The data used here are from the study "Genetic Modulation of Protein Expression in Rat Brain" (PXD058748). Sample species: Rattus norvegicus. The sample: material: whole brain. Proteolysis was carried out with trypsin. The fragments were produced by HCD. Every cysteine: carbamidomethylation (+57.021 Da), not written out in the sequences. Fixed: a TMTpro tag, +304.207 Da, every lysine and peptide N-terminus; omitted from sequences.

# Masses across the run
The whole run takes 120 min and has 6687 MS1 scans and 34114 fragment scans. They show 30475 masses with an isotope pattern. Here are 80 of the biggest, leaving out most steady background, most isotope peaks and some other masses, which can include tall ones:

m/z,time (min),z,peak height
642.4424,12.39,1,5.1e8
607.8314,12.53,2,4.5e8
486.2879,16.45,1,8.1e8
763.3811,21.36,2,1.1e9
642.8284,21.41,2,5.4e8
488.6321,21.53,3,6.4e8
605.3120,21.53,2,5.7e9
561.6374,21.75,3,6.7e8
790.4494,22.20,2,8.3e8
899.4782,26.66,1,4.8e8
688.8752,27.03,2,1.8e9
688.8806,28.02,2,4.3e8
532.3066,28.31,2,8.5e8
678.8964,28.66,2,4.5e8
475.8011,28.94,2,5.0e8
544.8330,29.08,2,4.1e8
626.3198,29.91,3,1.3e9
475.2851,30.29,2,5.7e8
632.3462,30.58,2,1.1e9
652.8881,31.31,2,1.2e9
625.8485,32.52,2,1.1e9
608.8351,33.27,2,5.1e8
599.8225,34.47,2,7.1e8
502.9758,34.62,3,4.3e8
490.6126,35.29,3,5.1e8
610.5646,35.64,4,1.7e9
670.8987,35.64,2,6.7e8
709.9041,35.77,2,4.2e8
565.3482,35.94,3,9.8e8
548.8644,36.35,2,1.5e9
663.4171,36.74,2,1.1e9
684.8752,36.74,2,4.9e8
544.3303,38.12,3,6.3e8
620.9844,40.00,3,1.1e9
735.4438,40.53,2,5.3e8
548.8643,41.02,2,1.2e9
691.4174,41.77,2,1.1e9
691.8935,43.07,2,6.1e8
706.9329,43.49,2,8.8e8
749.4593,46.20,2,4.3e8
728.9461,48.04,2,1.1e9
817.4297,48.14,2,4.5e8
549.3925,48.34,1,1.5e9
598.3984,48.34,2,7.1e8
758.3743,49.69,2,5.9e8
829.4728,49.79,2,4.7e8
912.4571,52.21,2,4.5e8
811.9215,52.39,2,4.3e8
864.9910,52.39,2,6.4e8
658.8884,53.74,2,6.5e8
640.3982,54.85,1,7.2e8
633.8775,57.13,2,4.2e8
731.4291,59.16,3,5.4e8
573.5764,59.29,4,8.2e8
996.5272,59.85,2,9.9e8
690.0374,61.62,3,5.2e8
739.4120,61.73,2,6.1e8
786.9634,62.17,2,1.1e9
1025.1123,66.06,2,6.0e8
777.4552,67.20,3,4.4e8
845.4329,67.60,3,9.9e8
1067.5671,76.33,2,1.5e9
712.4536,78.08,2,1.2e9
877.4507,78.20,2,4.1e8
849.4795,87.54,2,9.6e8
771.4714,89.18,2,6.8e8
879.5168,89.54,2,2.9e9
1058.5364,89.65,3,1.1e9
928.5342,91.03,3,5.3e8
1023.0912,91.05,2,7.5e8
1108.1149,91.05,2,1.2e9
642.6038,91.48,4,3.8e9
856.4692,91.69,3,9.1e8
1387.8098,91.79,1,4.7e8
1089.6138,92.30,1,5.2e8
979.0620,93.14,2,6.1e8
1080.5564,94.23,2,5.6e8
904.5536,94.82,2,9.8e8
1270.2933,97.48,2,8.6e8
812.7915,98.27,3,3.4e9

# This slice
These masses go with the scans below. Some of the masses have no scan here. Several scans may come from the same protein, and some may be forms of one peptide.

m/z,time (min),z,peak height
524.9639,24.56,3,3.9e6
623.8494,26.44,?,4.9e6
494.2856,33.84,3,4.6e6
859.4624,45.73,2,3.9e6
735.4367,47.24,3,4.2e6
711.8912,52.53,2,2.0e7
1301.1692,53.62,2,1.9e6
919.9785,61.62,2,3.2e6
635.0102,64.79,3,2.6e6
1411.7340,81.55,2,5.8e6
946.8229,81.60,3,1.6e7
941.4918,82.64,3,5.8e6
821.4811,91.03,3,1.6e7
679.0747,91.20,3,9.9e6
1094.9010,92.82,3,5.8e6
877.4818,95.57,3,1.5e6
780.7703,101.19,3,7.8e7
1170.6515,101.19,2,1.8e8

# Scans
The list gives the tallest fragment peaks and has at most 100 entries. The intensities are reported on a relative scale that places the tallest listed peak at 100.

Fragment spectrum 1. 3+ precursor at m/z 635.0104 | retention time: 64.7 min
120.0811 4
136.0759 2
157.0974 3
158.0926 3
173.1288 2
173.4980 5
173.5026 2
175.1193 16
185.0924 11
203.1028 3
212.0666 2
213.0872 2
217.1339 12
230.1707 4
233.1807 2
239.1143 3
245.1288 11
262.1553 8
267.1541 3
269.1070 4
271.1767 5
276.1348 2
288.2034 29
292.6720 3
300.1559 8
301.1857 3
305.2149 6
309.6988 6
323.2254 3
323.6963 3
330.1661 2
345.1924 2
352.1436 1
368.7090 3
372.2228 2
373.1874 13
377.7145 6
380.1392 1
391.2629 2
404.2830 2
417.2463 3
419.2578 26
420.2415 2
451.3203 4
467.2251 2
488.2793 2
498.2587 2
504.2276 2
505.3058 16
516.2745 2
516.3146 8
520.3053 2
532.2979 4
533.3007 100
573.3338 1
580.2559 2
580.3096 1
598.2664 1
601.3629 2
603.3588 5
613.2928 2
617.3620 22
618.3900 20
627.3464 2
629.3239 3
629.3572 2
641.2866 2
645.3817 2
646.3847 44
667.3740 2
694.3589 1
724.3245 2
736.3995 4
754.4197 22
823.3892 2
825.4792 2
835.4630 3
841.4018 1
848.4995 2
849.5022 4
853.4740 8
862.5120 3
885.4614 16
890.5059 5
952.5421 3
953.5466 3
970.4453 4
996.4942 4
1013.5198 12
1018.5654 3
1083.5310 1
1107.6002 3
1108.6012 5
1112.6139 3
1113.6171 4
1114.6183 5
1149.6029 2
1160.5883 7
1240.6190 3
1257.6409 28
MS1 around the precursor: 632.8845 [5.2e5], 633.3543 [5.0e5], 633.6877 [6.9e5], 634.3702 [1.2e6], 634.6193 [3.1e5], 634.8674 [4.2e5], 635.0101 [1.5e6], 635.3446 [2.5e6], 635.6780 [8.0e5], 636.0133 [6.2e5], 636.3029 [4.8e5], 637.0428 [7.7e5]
Proposed peptides:
* NNIPFQMHTVELR: 0.99
Protein: Glutathione S-transferase theta-1 (Gstt1, Q01579)
Ions assigned:
533.3007	b2
646.3847	b3
288.2034	y2
1257.6409	y10
419.2578	b1
617.3620	y5
754.4197	y6
618.3900	a3
505.3058	a2
885.4614	y7
175.1193	y1
373.1874	int PFQ
217.1339	int PF-CO
1013.5198	y8
245.1288	int PF
516.3146	y4
1160.5883	y9
305.2149	tag ion
377.7145	y6 2+
890.5059	b5
271.1767	y2-NH3
269.1070	int MH
120.0811	immonium F
996.4942	y8-NH3
239.1143	int HT
158.0926	y1-NH3
1240.6190	y10-NH3
368.7090	y6-H2O 2+
417.2463	y3
862.5120	a5
629.3239	y10 2+
1018.5654	b6
276.1348	int FQ
641.2866	int PFQMH
1149.6029	b7
516.2745	b2-NH3
467.2251	int HTVE
504.2276	int PFQM
330.1661	int TVE
498.2587	y8-H2O 2+
391.2629	a1
629.3572	b3-NH3
694.3589	b9 2+

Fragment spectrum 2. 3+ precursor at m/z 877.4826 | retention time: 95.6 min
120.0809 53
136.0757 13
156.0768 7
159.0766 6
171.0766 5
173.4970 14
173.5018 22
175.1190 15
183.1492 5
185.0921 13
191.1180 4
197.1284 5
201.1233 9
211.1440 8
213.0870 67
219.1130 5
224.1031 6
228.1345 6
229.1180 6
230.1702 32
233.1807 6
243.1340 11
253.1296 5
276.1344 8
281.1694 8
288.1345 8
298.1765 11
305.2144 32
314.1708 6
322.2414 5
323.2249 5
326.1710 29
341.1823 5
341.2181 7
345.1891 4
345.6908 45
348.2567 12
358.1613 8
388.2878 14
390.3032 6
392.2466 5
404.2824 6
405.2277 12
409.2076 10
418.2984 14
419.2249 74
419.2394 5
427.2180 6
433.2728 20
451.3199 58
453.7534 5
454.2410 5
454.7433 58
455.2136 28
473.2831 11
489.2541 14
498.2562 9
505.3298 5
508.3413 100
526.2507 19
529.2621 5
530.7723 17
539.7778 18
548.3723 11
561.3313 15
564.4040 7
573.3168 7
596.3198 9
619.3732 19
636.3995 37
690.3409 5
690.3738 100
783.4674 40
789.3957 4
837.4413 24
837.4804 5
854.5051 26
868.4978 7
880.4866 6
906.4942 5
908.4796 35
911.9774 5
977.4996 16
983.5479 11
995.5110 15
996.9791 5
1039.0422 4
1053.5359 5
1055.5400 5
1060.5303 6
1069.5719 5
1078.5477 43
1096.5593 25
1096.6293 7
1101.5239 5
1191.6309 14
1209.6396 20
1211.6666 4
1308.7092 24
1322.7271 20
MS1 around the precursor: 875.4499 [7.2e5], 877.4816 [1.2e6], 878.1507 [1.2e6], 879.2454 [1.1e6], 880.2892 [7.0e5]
Proposed peptides:
* QQEFASTLLPDIEAFQGK: 0.99
Protein: DnaJ homolog subfamily C member 16 (Dnajc16, Q5FVM7)
Ions assigned:
508.3413	y2
690.3738	b3
213.0870	int PD
451.3199	y1
120.0809	immonium F
1078.5477	b7-H2O
783.4674	y4
636.3995	y3
908.4796	b5
305.2144	tag ion
326.1710	int LPD
455.2136	int PDIE
854.5051	y5
1096.5593	b7
837.4413	b4
1308.7092	y9
1209.6396	b8
1322.7271	b9
433.2728	b1
619.3732	y3-NH3
526.2507	int PDIEA
977.4996	b6-H2O
995.5110	b6
561.3313	b2
1191.6309	b8-H2O
185.0921	int PD-CO
983.5479	y6
243.1340	int IE
201.1233	int DI-CO
358.1613	int DIE
211.1440	int LP
276.1344	int FQ
1096.6293	y7
314.1708	int IEA
229.1180	int DI
880.4866	a5
159.0766	int AS
419.2394	y5-NH3 2+
219.1130	int FA
837.4804	y5-NH3
183.1492	int LP-CO
191.1180	int FA-CO
1211.6666	y8

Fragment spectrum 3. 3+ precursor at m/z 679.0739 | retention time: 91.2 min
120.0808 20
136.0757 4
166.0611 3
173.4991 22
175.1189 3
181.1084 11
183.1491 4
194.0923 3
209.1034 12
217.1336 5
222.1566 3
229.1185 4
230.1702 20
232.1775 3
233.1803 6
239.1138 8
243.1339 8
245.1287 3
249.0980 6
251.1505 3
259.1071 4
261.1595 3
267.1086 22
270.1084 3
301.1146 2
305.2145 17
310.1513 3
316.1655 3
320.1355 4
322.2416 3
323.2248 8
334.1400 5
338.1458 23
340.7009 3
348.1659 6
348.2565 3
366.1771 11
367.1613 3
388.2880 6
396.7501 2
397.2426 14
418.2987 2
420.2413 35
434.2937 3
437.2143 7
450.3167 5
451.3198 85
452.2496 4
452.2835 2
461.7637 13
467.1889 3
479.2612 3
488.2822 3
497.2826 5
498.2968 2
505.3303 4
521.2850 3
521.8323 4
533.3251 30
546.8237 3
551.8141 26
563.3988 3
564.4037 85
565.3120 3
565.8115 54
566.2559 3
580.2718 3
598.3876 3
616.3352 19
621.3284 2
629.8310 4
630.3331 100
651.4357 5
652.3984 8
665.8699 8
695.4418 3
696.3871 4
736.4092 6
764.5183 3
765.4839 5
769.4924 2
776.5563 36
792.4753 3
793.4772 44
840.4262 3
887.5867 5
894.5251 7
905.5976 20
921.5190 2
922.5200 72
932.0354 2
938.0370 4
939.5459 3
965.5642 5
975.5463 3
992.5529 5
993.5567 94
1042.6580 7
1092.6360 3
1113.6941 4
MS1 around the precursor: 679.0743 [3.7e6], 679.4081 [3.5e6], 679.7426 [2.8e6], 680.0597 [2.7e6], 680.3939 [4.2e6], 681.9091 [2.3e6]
Proposed peptides:
* DLFLEAHEVILK: 0.99
Protein: Glutathione S-transferase theta-1 (Gstt1, Q01579)
Ions assigned:
630.3331	b8 2+
993.5567	b6
564.4037	y2
451.3198	y1
922.5200	b5
565.8115	b7 2+
793.4772	b4
776.5563	y4
420.2413	b1
533.3251	b2
338.1458	int EAH
267.1086	int HE
120.0808	immonium F
905.5976	y5
305.2145	tag ion
209.1034	int AH
366.1771	int HEV
181.1084	int AH-CO
239.1138	int HE-CO
652.3984	a3
243.1339	int LE
1042.6580	y6
894.5251	a5
437.2143	int AHEV
249.0980	int HE-H2O
348.1659	int HEV-H2O
736.4092	b10 2+
887.5867	y5-H2O
965.5642	a6
765.4839	a4
229.1185	int EV
505.3303	a2
1113.6941	y7
521.8323	y6 2+
320.1355	int EAH-H2O
467.1889	int EAHE
479.2612	int HEVI
975.5463	b6-H2O
261.1595	int LF
434.2937	y1-NH3
621.3284	b8-H2O 2+

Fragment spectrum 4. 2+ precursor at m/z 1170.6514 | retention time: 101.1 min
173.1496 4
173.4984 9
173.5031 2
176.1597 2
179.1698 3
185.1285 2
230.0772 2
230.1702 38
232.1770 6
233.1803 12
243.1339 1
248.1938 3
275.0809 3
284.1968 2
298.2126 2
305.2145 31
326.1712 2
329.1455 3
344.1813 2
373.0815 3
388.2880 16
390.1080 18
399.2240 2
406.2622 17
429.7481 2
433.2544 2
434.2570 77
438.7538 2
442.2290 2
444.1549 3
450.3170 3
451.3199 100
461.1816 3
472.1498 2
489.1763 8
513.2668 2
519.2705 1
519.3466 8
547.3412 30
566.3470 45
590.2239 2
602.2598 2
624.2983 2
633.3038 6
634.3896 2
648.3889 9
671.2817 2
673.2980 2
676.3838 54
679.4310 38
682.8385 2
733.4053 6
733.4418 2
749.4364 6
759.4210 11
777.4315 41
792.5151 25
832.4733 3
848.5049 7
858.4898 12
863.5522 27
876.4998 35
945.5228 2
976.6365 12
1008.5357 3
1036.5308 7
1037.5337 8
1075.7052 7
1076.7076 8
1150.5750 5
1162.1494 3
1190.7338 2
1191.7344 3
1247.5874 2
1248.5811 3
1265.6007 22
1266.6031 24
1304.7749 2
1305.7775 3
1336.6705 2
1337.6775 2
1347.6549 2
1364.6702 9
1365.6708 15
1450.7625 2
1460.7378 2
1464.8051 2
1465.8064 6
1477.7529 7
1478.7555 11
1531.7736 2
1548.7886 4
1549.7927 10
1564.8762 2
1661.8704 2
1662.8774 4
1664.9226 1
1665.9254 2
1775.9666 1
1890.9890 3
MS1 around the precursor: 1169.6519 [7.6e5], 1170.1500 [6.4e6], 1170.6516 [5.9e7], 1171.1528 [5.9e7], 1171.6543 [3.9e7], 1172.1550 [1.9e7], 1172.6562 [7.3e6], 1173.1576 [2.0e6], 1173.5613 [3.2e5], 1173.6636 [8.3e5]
Proposed peptides:
* ELETVCNDVLALLDK: 0.99
Protein: 14-3-3 protein eta (Ywhah, P68511)
Ions assigned:
451.3199	y1
434.2570	b1
676.3838	b3
566.3470	y2
777.4315	b4
679.4310	y3
876.4998	b5
305.2145	tag ion
547.3412	b2
863.5522	y5
792.5151	y4
1266.6031	b8 iso1
1265.6007	b8
390.1080	int CND
406.2622	a1
1365.6708	b9 iso1
976.6365	y6
858.4898	b5-H2O
759.4210	b4-H2O
1478.7555	b10 iso1
648.3889	a3
1364.6702	b9
489.1763	int VCND
1076.7076	y7 iso1
519.3466	a2
1037.5337	b6 iso1
1036.5308	b6
848.5049	a5
1075.7052	y7
1477.7529	b10
749.4364	a4
1150.5750	b7
1548.7886	b11
275.0809	int CN
1162.1494	p-NH3 2+
1248.5811	b8-NH3
1008.5357	a6
329.1455	int NDV
1305.7775	y9 iso1
1460.7378	b10-NH3
1337.6775	a9 iso1
344.1813	int LET
1464.8051	y10
945.5228	y14-NH3 2+
399.2240	int DVLA
1665.9254	y12 iso1
298.2126	int LAL
185.1285	int LA
1304.7749	y9
1247.5874	b8-H2O
1661.8704	b12
1531.7736	b11-NH3
284.1968	int VLA
1336.6705	a9
230.0772	int ND
442.2290	int NDVL
326.1712	int LET-H2O
1190.7338	y8
243.1339	int LE
1775.9666	y13-H2O
1664.9226	y12

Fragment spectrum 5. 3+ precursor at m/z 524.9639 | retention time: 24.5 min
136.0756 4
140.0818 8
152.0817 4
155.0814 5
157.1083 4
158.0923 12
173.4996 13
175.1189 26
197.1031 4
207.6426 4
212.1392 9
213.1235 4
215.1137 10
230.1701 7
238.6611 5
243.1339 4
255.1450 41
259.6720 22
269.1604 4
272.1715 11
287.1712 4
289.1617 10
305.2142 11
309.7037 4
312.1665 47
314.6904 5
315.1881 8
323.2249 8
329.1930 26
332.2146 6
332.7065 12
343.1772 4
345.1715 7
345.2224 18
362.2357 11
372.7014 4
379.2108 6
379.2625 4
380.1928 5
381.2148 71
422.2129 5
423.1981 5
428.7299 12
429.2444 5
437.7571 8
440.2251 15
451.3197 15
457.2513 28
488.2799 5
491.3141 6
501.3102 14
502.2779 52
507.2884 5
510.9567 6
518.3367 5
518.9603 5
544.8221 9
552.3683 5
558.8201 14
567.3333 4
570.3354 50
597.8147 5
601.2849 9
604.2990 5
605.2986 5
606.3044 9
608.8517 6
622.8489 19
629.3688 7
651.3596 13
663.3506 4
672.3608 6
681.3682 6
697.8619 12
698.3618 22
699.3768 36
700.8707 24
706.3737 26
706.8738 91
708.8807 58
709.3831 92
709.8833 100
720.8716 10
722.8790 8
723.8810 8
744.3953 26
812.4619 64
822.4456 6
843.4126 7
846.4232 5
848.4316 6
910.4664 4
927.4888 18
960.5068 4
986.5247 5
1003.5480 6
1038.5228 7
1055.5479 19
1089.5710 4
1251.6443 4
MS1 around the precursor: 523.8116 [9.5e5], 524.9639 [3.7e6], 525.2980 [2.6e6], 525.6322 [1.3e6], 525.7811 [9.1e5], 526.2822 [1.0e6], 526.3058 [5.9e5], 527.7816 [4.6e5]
Proposed peptides:
* GRQDLEIQGPR: 0.99
Protein: Trafficking protein particle complex subunit 8 (Trappc8, F1M9W9)
Ions assigned:
381.2148	b4 2+
812.4619	y7
502.2779	b6 2+
570.3354	y5
312.1665	y3-NH3
255.1450	y2-NH3
699.3768	y6
457.2513	y4
744.3953	b4-NH3
175.1189	y1
329.1930	y3
259.6720	b2 2+
1055.5479	y9
622.8489	b8 2+
927.4888	y8
440.2251	y4-NH3
558.8201	b7 2+
501.3102	b2-NH3
651.3596	b9 2+
158.0923	y1-NH3
305.2142	tag ion
362.2357	b1
272.1715	y2
315.1881	b3-NH3 2+
437.7571	b5 2+
1038.5228	y9-NH3
629.3688	b3-NH3
681.3682	y6-H2O
1003.5480	b6
518.3367	b2
155.0814	int GP
597.8147	y10-NH3 2+
518.9603	p-H2O 3+
429.2444	b5-NH3 2+
986.5247	b6-NH3
372.7014	b4-NH3 2+
157.1083	y1-H2O
243.1339	int LE
910.4664	y8-NH3

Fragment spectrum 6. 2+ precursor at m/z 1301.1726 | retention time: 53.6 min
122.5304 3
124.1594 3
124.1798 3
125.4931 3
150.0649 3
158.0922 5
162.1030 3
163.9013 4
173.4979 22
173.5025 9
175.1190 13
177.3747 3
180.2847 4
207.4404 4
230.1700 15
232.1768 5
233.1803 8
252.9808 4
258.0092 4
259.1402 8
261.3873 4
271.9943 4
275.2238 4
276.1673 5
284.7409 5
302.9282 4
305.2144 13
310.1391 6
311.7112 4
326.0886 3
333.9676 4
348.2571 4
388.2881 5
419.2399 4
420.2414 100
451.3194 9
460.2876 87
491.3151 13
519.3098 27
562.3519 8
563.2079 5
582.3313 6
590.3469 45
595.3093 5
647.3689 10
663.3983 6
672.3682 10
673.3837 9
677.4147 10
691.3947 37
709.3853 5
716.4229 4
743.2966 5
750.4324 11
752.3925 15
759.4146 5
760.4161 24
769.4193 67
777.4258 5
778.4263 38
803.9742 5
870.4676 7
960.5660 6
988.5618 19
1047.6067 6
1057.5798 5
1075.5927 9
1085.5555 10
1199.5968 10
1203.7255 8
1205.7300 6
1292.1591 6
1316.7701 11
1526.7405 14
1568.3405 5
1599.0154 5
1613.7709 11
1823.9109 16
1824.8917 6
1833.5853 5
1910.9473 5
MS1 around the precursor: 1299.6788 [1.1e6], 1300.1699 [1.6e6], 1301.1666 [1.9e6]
Proposed peptides:
* DVATSPISPTENNTTPPDALTR: 0.99
Protein: Serine/threonine-protein kinase PAK 1 (Pak1, P35465)
Ions assigned:
420.2414	b1
460.2876	y4
769.4193	y7
590.3469	b3
778.4263	b5
691.3947	b4
519.3098	b2
760.4161	b5-H2O
988.5618	b7
1823.9109	y17
752.3925	y7-NH3
1526.7405	y14
305.2144	tag ion
175.1190	y1
491.3151	a2
1613.7709	y15
750.4324	a5
672.3682	y6
1199.5968	y11
1085.5555	y10
1075.5927	b8
673.3837	b4-H2O
562.3519	a3
259.1402	y2-NH3
870.4676	y8
960.5660	a7
663.3983	a4
310.1391	int PPD
1047.6067	a8
1292.1591	p-H2O 2+
276.1673	y2
1057.5798	b8-H2O
1910.9473	y18
595.3093	int PPDALT
158.0922	y1-NH3

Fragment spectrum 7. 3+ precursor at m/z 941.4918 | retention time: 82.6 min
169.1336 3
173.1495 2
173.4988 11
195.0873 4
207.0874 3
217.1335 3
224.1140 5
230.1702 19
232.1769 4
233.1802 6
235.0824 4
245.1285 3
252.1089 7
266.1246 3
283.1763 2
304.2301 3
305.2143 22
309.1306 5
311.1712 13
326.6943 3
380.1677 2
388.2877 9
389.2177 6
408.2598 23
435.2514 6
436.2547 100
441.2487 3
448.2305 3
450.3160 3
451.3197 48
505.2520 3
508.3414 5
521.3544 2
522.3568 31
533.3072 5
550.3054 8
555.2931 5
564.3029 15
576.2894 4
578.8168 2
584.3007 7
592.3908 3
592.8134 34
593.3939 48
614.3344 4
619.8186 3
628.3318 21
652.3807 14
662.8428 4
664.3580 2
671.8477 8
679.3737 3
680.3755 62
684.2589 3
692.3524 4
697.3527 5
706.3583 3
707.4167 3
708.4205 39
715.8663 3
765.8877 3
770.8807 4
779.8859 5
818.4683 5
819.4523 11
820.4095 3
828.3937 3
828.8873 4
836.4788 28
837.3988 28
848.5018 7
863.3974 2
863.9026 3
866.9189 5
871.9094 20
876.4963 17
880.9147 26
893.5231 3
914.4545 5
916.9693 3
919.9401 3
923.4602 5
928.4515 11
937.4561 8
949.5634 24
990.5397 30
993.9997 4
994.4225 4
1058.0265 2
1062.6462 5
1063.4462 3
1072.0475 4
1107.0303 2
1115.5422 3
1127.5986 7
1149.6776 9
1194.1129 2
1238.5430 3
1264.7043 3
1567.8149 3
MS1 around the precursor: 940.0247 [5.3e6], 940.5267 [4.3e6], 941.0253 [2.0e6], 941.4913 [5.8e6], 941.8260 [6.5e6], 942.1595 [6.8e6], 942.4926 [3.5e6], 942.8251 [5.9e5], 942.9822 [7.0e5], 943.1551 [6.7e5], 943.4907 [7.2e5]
Proposed peptides:
* MPFPVNHGASSEDSLLQDAAK: 0.99
Protein: Ubiquitin carboxyl-terminal hydrolase isozyme L1 (Uchl1, Q00981)
Ions assigned:
436.2547	b1
680.3755	b3
451.3197	y1
593.3939	y3
708.4205	y4
592.8134	b8 2+
522.3568	y2
990.5397	b6
836.4788	y5
837.3988	b13 2+
880.9147	b14 2+
949.5634	y6
408.2598	a1
305.2143	tag ion
628.3318	b9 2+
871.9094	b14-H2O 2+
876.4963	b5
564.3029	b7 2+
652.3807	a3
311.1712	int PVN
928.4515	b15-H2O 2+
819.4523	y5-NH3
1149.6776	y8
671.8477	b10 2+
937.4561	b15 2+
848.5018	a5
584.3007	b8-NH3 2+
1127.5986	b7
252.1089	int NH
1062.6462	y7
779.8859	b12 2+
533.3072	b2
224.1140	int NH-CO
818.4683	y5-H2O
309.1306	int NHG
555.2931	b7-H2O 2+
662.8428	b10-H2O 2+
1072.0475	y18 2+
828.8873	b13-NH3 2+
770.8807	b12-H2O 2+
692.3524	int PFPVNH
993.9997	b16 2+
576.2894	int PVNHGA
195.0873	int HG
217.1335	int PF-CO
916.9693	y15 2+
1567.8149	y12
245.1285	int PF
266.1246	int HGA
505.2520	int PVNHG
1264.7043	y9
448.2305	int PVNH
706.3583	b11-H2O 2+
828.3937	b13-H2O 2+
619.8186	b9-NH3 2+
1115.5422	b18 2+
441.2487	int PFPV
1058.0265	b17 2+
380.1677	int NHGA
1194.1129	y20 2+
1107.0303	b18-NH3 2+

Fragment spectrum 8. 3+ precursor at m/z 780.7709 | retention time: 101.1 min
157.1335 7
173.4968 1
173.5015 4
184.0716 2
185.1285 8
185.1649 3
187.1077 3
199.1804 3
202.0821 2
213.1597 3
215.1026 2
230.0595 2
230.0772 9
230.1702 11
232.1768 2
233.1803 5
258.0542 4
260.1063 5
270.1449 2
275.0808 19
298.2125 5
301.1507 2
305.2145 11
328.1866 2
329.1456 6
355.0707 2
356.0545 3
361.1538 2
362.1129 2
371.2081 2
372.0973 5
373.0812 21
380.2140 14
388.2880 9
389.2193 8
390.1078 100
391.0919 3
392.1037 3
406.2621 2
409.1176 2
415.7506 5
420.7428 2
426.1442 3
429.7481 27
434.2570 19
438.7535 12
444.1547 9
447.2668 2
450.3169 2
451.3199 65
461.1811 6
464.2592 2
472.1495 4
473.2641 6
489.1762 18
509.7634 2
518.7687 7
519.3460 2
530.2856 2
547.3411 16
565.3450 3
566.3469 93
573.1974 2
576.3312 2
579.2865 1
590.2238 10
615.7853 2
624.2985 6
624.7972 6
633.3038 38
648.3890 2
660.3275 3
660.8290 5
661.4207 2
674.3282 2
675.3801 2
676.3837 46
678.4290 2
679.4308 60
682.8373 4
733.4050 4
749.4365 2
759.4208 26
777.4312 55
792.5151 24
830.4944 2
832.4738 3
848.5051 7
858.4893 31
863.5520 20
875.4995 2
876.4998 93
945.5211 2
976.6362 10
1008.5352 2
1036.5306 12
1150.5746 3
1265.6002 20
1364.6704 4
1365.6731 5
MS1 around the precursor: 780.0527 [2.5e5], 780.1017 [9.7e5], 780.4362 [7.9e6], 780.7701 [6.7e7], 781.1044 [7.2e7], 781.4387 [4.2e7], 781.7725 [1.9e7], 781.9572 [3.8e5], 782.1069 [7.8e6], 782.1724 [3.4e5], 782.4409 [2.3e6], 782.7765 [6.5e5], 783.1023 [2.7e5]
The same neutral mass as scan 4, at another charge and at about the same time. The peaks in common include that scan's b8, b9, y1, y2, y3, y4, y5 and y6.
Proposed peptides:
* ELETVCNDVLALLDK: 0.99
Protein: 14-3-3 protein eta (Ywhah, P68511)
Ions assigned:
390.1078	int CND
566.3469	y2
876.4998	b5
451.3199	y1
679.4308	y3
777.4312	b4
676.3837	b3
858.4893	b5-H2O
759.4208	b4-H2O
792.5151	y4
1265.6002	b8
863.5520	y5
275.0808	int CN
434.2570	b1
489.1762	int VCND
547.3411	b2
1036.5306	b6
305.2145	tag ion
976.6362	y6
230.0772	int ND
185.1285	int LA
157.1335	int LA-CO
848.5051	a5
329.1456	int NDV
1365.6731	b9 iso1
298.2125	int LAL
260.1063	int VC
1364.6704	b9
1150.5746	b7
213.1597	int VL
187.1077	int DV-CO
185.1649	int VL-CO
945.5211	y14-NH3 2+
749.4365	a4
648.3890	a3
1008.5352	a6
519.3460	a2
202.0821	int ND-CO
661.4207	y3-H2O
328.1866	int DVL
406.2621	a1
361.1538	int TVC
215.1026	int DV

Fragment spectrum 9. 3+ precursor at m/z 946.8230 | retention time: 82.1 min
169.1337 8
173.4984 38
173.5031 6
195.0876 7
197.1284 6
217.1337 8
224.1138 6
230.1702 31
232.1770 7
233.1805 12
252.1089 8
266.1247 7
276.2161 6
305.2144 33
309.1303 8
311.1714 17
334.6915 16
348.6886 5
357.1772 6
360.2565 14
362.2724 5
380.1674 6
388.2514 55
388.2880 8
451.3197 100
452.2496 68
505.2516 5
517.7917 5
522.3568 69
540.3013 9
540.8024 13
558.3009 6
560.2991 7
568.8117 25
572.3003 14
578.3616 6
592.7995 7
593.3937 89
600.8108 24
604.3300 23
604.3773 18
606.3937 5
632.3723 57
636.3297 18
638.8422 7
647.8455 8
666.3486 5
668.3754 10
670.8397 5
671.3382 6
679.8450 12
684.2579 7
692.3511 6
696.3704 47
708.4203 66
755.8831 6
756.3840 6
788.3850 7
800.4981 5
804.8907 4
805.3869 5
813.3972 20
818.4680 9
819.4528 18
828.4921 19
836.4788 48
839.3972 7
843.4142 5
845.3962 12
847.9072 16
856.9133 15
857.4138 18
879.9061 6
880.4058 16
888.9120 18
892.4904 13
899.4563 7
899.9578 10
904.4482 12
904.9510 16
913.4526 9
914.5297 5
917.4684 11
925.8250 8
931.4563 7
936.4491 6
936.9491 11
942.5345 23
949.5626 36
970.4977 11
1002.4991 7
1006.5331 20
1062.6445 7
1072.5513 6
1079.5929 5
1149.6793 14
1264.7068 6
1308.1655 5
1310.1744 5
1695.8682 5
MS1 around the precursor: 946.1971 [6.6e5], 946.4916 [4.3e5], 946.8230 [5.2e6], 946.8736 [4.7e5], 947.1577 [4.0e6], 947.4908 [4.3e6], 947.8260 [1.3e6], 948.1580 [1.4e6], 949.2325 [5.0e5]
Against scan 7, this peptide measures about 15.99 Da heavier. Recurring here: that scan's y2, y3, y4, y5, y6, y7, y8 and y9. Moved by the same mass, divided by the ion's charge: scan 7's b1 to 452.2496, b3 to 696.3704, b5 to 892.4904, b6 to 1006.5331, b7 2+ to 572.3003.
Proposed peptides:
* M(+15.99)PFPVNHGASSEDSLLQDAAK: 0.99
Protein: Ubiquitin carboxyl-terminal hydrolase isozyme L1 (Uchl1, Q00981)
Ions assigned:
451.3197	y1
593.3937	y3
522.3568	y2
452.2496	b1
708.4203	y4
632.3723	b3-CH4SO
836.4788	y5
696.3704	b3
949.5626	y6
305.2144	tag ion
600.8108	b8 2+
942.5345	b6-CH4SO
1006.5331	b6
828.4921	b5-CH4SO
819.4528	y5-NH3
636.3297	b9 2+
888.9120	b14 2+
311.1714	int PVN
880.4058	b14-NH3 2+
1149.6793	y8
572.3003	b7 2+
892.4904	b5
679.8450	b10 2+
845.3962	b13 2+
936.9491	b15-NH3 2+
668.3754	a3
818.4680	y5-H2O
252.1089	int NH
169.1337	int PV-CO
309.1303	int NHG
266.1247	int HGA
1062.6445	y7
195.0876	int HG
197.1284	int PV
879.9061	b14-H2O 2+
936.4491	b15-H2O 2+
671.3382	b10-NH3 2+
1264.7068	y9
224.1138	int NH-CO
357.1772	int LQD
380.1674	int NHGA
692.3511	int PFPVNH
1079.5929	b7-CH4SO
670.8397	b10-H2O 2+
505.2516	int PVNHG
1695.8682	y14

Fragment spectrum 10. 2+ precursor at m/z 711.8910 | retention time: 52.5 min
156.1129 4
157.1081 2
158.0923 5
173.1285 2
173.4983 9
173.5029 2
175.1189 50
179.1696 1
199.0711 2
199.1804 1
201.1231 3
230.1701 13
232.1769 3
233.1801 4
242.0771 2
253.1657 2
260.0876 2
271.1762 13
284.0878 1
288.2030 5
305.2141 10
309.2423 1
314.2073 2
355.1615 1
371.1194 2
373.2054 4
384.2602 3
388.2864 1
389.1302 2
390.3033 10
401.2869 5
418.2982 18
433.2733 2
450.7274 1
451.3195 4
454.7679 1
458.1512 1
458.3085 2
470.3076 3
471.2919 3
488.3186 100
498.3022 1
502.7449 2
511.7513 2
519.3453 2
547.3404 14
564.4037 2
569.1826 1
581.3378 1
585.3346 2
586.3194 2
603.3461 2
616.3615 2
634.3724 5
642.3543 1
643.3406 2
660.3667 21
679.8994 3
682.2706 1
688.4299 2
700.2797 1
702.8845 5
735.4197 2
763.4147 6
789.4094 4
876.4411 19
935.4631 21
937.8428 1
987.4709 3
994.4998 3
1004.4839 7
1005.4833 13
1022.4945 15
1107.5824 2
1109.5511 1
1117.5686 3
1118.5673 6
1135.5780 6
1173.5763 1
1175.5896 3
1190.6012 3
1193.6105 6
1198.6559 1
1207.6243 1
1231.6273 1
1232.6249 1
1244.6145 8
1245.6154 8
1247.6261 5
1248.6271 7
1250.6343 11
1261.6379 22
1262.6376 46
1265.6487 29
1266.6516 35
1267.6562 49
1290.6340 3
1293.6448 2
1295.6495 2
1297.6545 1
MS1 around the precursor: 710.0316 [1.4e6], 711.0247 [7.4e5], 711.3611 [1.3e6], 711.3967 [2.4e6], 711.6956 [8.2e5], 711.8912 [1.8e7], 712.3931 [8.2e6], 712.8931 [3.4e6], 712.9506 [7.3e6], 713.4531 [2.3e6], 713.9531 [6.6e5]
Proposed peptides:
* LESEGDSLLR: 0.99
Protein: Protein transport protein Sec31A (Sec31a, Q9Z2Q1)
Ions assigned:
488.3186	y4
175.1189	y1
660.3667	y6
935.4631	b6
876.4411	y8
418.2982	b1
1022.4945	b7
547.3404	b2
271.1762	y2-NH3
1005.4833	y9
390.3033	a1
305.2141	tag ion
1004.4839	b7-H2O
763.4147	b4
1135.5780	b8
634.3724	b3
702.8845	p-H2O 2+
158.0923	y1-NH3
401.2869	y3
288.2030	y2
789.4094	y7
987.4709	y9-H2O
201.1231	int SL
470.3076	y4-H2O
1117.5686	b8-H2O
471.2919	y4-NH3
384.2602	y3-NH3
994.4998	a7
1107.5824	a8
603.3461	y5
519.3453	a2
389.1302	int SEGD
173.1285	int SL-CO
586.3194	y5-NH3
616.3615	b3-H2O
585.3346	y5-H2O
314.2073	int SLL
643.3406	y6-NH3
242.0771	int GDS-H2O
735.4197	a4
260.0876	int GDS
157.1081	y1-H2O
642.3543	y6-H2O

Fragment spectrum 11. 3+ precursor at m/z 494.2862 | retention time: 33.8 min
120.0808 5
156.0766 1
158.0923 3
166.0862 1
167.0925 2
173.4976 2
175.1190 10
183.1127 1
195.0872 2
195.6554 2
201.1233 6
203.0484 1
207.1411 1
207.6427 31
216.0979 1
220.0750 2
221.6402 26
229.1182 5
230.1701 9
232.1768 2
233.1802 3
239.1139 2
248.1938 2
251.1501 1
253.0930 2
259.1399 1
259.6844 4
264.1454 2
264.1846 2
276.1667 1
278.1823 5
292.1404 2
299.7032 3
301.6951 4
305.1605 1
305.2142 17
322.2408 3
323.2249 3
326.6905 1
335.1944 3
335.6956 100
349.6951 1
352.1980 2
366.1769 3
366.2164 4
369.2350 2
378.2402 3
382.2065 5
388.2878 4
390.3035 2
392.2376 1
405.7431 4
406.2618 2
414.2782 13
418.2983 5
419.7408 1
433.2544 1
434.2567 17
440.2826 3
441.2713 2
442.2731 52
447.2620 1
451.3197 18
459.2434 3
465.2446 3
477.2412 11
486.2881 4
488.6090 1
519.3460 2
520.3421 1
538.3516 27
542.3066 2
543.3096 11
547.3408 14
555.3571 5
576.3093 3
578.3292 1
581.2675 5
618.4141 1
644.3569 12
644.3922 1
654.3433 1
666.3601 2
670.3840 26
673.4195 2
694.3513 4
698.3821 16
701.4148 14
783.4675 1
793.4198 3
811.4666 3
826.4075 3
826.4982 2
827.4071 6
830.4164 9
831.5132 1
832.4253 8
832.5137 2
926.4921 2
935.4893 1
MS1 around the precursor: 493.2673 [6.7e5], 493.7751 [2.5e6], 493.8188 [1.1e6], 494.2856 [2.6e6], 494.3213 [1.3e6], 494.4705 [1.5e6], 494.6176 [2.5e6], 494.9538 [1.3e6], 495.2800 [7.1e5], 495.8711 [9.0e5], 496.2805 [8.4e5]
Proposed peptides:
* HLDICSK: 0.98
Protein: RCG27287, isoform CRA_a (Slc12a6, A6HP46)
Ions assigned:
335.6956	b3 2+
442.2731	b1
538.3516	y2
221.6402	b1 2+
670.3840	b3
451.3197	y1
305.2142	tag ion
698.3821	y3
414.2782	a1
201.1233	int LD-CO
555.3571	b2
278.1823	b2 2+
229.1182	int LD
811.4666	y4
926.4921	y5
349.6951	y3 2+
783.4675	b4
392.2376	b4 2+
488.6090	p-NH3 3+
520.3421	y2-H2O
326.6905	b3-H2O 2+

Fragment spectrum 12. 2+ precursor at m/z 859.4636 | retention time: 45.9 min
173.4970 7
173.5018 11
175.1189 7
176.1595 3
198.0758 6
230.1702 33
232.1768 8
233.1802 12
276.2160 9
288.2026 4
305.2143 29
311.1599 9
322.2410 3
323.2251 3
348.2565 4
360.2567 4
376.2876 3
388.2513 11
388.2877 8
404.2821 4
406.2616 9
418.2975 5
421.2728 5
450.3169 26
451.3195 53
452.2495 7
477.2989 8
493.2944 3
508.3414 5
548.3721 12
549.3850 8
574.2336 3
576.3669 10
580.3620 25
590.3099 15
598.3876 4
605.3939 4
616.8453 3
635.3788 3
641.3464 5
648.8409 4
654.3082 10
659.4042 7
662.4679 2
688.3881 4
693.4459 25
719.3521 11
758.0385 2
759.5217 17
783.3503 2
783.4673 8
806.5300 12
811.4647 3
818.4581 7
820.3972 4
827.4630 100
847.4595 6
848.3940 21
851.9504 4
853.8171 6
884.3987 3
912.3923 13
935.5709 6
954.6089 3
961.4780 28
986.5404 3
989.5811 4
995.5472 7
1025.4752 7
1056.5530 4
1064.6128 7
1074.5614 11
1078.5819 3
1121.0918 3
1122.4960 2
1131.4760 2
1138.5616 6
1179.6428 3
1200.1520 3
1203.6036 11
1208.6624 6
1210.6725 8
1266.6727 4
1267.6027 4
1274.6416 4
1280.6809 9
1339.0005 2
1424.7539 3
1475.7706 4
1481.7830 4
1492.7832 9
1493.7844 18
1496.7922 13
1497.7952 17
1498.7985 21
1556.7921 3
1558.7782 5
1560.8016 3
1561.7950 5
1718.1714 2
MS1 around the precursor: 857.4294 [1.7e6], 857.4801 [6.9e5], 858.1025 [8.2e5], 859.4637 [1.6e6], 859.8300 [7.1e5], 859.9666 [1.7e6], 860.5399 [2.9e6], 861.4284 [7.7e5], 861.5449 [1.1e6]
Proposed peptides:
* M(+15.99)SDEEILEK: 0.99
Protein: Serine/threonine-protein kinase PAK 1 (Pak1, P35465)
Ions assigned:
827.4630	p-CH4SO 2+
451.3195	y1
305.2143	tag ion
961.4780	b6-CH4SO
580.3620	y2
693.4459	y3
848.3940	b5-CH4SO
590.3099	b3-CH4SO
912.3923	b5
806.5300	y4
1203.6036	b8-CH4SO
1074.5614	b7-CH4SO
719.3521	b4-CH4SO
654.3082	b3
452.2495	b1
1064.6128	y6
1025.4752	b6
1138.5616	b7
935.5709	y5
1267.6027	b8
1266.6727	y8
1179.6428	y7
884.3987	a5
783.3503	b4

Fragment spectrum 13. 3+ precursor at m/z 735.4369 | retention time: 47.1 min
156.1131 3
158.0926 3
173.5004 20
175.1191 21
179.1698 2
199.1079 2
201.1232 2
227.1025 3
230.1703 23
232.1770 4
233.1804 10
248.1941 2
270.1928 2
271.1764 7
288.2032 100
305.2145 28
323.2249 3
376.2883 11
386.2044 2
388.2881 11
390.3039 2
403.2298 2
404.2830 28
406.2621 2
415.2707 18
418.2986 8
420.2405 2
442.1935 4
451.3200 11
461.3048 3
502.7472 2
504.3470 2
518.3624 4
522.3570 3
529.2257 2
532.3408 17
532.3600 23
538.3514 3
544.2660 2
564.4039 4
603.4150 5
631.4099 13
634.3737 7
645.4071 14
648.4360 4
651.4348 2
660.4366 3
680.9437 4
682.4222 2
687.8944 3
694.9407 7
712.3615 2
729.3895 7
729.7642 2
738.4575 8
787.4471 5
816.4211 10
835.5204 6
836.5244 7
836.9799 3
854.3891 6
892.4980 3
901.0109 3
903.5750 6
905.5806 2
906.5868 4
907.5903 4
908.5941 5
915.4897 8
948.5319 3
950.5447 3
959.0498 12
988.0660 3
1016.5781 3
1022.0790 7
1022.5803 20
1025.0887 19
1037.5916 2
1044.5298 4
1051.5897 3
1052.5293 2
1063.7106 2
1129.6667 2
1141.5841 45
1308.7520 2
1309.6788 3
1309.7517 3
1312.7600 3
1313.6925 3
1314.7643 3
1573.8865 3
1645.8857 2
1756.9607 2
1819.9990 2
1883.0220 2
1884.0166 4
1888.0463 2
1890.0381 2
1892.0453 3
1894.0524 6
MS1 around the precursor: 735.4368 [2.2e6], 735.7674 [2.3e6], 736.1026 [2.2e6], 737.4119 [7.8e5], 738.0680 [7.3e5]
Proposed peptides:
* VQVKPEVSPTQDIR: 0.99
Protein: RanBP-type and C3HC4-type zinc finger-containing protein 1 (Rbck1, Q62921)
Ions assigned:
288.2032	y2
1141.5841	y10
305.2145	tag ion
404.2830	b1
532.3600	b4 2+
175.1191	y1
532.3408	b2
645.4071	b6 2+
631.4099	b3
959.0498	b12 2+
376.2883	a1
816.4211	y7
915.4897	y8
738.4575	b8 2+
271.1764	y2-NH3
729.3895	y6
694.9407	b7 2+
787.4471	y11 2+
603.4150	a3
442.1935	int PTQD
1044.5298	y9
836.9799	y12 2+
950.5447	b12-NH3 2+
892.4980	y13-NH3 2+
660.4366	int QVK
158.0926	y1-NH3
1573.8865	y11
901.0109	y13 2+
227.1025	int PE
504.3470	a2
199.1079	int PT
729.7642	p-NH3 3+
712.3615	y6-NH3
1063.7106	b4
270.1928	y2-H2O
403.2298	y3
386.2044	y3-NH3

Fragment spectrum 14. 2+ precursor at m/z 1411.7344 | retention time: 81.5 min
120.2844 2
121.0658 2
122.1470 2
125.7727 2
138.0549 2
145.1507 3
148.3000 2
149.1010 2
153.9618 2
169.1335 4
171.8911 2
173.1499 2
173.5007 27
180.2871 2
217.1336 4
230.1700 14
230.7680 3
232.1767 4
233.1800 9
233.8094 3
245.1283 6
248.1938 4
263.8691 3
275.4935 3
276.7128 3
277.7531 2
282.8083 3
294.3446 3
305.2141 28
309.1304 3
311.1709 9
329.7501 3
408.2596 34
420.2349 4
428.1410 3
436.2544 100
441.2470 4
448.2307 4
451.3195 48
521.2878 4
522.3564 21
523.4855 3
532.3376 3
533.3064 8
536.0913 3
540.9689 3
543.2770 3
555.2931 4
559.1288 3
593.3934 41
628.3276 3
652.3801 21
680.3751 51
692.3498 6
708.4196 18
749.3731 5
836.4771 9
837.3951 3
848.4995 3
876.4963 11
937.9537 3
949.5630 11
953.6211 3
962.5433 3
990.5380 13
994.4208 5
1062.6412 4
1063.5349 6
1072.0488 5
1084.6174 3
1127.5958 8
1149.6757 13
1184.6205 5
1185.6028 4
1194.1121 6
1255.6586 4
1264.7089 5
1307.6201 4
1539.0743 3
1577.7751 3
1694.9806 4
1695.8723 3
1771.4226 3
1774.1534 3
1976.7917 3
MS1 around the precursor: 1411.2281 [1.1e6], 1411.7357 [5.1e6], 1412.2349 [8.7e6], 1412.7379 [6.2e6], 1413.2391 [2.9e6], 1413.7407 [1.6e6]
The same neutral mass as scan 7, in a different charge state. Shared peaks include that scan's y4, y5, y6, y7, y8, y9, y18 2+ and y20 2+.
Proposed peptides:
* MPFPVNHGASSEDSLLQDAAK: 0.99
Protein: Ubiquitin carboxyl-terminal hydrolase isozyme L1 (Uchl1, Q00981)
Ions assigned:
436.2544	b1
680.3751	b3
451.3195	y1
593.3934	y3
408.2596	a1
305.2141	tag ion
652.3801	a3
522.3564	y2
708.4196	y4
990.5380	b6
1149.6757	y8
949.5630	y6
876.4963	b5
836.4771	y5
311.1709	int PVN
1127.5958	b7
533.3064	b2
692.3498	int PFPVNH
1063.5349	y18-NH3 2+
245.1283	int PF
1194.1121	y20 2+
1072.0488	y18 2+
1184.6205	b8
1264.7089	y9
1255.6586	b9
448.2307	int PVNH
1185.6028	y20-NH3 2+
1062.6412	y7
441.2470	int PFPV
217.1336	int PF-CO
555.2931	int PFPVN
848.4995	a5
837.3951	b13 2+
1695.8723	y14
962.5433	a6
309.1304	int NHG

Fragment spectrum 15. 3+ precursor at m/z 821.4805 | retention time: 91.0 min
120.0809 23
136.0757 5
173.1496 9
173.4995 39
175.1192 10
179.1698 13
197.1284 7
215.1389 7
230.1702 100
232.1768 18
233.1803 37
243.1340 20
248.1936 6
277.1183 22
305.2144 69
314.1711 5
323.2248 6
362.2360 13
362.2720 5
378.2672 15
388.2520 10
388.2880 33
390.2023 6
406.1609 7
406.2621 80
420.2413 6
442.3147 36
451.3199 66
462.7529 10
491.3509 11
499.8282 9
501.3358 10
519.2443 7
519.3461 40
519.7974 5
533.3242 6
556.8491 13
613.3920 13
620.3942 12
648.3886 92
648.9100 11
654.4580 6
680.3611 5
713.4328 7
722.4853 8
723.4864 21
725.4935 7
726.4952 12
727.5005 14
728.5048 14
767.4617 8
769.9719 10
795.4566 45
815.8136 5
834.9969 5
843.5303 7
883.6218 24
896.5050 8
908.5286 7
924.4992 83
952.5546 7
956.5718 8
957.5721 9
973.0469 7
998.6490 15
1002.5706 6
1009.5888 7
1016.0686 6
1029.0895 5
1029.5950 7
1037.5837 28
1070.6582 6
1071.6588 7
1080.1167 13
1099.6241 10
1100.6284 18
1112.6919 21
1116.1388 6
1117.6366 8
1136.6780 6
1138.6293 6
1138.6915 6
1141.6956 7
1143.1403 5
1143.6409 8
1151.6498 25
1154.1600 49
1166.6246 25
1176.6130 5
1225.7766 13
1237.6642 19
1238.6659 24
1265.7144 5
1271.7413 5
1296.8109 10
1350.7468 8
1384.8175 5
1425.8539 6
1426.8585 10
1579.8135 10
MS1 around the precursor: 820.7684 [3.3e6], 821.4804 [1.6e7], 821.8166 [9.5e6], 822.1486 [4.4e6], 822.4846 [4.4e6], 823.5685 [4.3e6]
Proposed peptides:
* TLEFELEALNDKK: 0.99
Protein: Intersectin-1 (Itsn1, Q9WVE9)
Ions assigned:
648.3886	b3
924.4992	b5
406.2621	b1
305.2144	tag ion
451.3199	y1
795.4566	b4
519.3461	b2
442.3147	y2 2+
1037.5837	b6
1166.6246	b7
883.6218	y2
1238.6659	b8 iso1
120.0809	immonium F
277.1183	int EF
1112.6919	y4
243.1340	int LE
1237.6642	b8
998.6490	y3
378.2672	a1
1225.7766	y5
556.8491	y4 2+
613.3920	y5 2+
620.3942	a3
648.9100	y6 2+
491.3509	a2
501.3358	b2-H2O
769.9719	y8 2+
1579.8135	b11
1296.8109	y6
1426.8585	y7 iso1
499.8282	y3 2+
896.5050	a5
1350.7468	b9
767.4617	a4
1029.5950	y12 2+ iso1
1009.5888	a6
406.1609	int EFE
713.4328	y7 2+
519.2443	int LEFE
215.1389	int LE-CO
390.2023	int LEF
1425.8539	y7
1138.6293	a7
815.8136	p-NH3 3+
314.1711	int LEA
1029.0895	y12 2+

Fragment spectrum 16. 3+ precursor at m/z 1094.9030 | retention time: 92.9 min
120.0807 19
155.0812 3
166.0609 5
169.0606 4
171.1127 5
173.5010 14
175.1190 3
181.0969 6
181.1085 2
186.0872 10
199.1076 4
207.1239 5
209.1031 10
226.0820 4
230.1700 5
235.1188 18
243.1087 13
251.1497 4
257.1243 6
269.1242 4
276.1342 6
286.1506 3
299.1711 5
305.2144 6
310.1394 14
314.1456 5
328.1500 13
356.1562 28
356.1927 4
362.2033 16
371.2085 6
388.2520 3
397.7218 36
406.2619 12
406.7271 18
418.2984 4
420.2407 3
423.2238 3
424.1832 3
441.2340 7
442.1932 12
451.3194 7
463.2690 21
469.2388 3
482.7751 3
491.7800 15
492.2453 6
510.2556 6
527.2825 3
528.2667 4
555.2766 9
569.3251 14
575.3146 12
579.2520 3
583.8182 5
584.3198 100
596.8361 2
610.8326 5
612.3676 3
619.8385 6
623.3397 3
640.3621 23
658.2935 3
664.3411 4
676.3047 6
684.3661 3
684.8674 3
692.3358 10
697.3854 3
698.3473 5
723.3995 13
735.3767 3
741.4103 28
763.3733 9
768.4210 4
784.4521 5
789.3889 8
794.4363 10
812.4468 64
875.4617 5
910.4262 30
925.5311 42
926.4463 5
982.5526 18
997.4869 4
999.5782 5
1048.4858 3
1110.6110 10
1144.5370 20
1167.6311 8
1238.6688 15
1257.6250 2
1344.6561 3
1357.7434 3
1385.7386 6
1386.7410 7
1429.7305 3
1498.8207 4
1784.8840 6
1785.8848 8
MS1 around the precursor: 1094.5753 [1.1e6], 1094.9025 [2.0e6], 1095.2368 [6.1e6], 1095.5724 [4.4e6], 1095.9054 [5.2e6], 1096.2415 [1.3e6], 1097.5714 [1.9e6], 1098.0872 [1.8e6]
Proposed peptides:
* TYATALGQGAFLPTELSLPHPDTQIHAE: 0.99
Protein: Rho GTPase activating protein 32 (Arhgap32, A0ABK0LN08)
Ions assigned:
812.4468	b5
925.5311	b6
910.4262	y8
356.1562	y3
741.4103	b4
640.3621	b3
1144.5370	y10
120.0807	immonium F
982.5526	b7
1238.6688	b10
310.1394	int PTE-H2O
569.3251	b2
328.1500	int PTE
723.3995	b4-H2O
243.1087	int GQG
406.2619	b1
442.1932	int PDTQ
794.4363	b5-H2O
692.3358	int PDTQIH
1110.6110	b8
555.2766	int PDTQI
1785.8848	y16 iso1
1167.6311	b9
1386.7410	b11 iso1
441.2340	int LPTE
1784.8840	y16
257.1243	int QGA
676.3047	int PHPDTQ
305.2144	tag ion
276.1342	int GAF
1385.7386	b11
314.1456	int GQGA
698.3473	y6
784.4521	a5
299.1711	int LGQ
528.2667	int PTELS
356.1927	int LGQG
1498.8207	b12
1344.6561	y12
469.2388	y4
612.3676	a3
1357.7434	a11
1257.6250	y11

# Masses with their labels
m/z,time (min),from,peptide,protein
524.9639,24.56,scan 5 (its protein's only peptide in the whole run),GRQDLEIQGPR,Trappc8 (rests on one peptide)
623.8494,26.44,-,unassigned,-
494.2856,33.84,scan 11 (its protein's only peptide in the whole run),HLDICSK,Slc12a6 (rests on one peptide)
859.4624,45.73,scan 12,M(+15.99)SDEEILEK,Pak1
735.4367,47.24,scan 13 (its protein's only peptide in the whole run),VQVKPEVSPTQDIR,Rbck1 (rests on one peptide)
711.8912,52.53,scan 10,LESEGDSLLR,Sec31a
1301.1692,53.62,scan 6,DVATSPISPTENNTTPPDALTR,Pak1
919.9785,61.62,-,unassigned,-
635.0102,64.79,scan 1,NNIPFQMHTVELR,Gstt1
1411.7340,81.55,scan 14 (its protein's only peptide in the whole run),MPFPVNHGASSEDSLLQDAAK,Uchl1 (rests on one peptide)
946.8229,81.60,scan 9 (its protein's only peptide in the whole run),M(+15.99)PFPVNHGASSEDSLLQDAAK,Uchl1 (rests on one peptide)
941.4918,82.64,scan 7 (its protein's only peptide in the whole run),MPFPVNHGASSEDSLLQDAAK,Uchl1 (rests on one peptide)
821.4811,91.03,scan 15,TLEFELEALNDKK,Itsn1
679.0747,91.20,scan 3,DLFLEAHEVILK,Gstt1
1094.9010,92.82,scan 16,TYATALGQGAFLPTELSLPHPDTQIHAE,Arhgap32
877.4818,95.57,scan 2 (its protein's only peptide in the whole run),QQEFASTLLPDIEAFQGK,Dnajc16 (rests on one peptide)
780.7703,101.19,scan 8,ELETVCNDVLALLDK,Ywhah
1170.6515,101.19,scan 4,ELETVCNDVLALLDK,Ywhah

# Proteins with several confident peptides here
- Scans 1 and 3: 2 peptides of Glutathione S-transferase theta-1 (Gstt1, Q01579). These scans cover residues 24-36 and 205-216 of its 240 residues.
- Scans 6 and 12: 2 peptides of Serine/threonine-protein kinase PAK 1 (Pak1, P35465). These scans cover residues 215-236 and 247-255 of its 544 residues.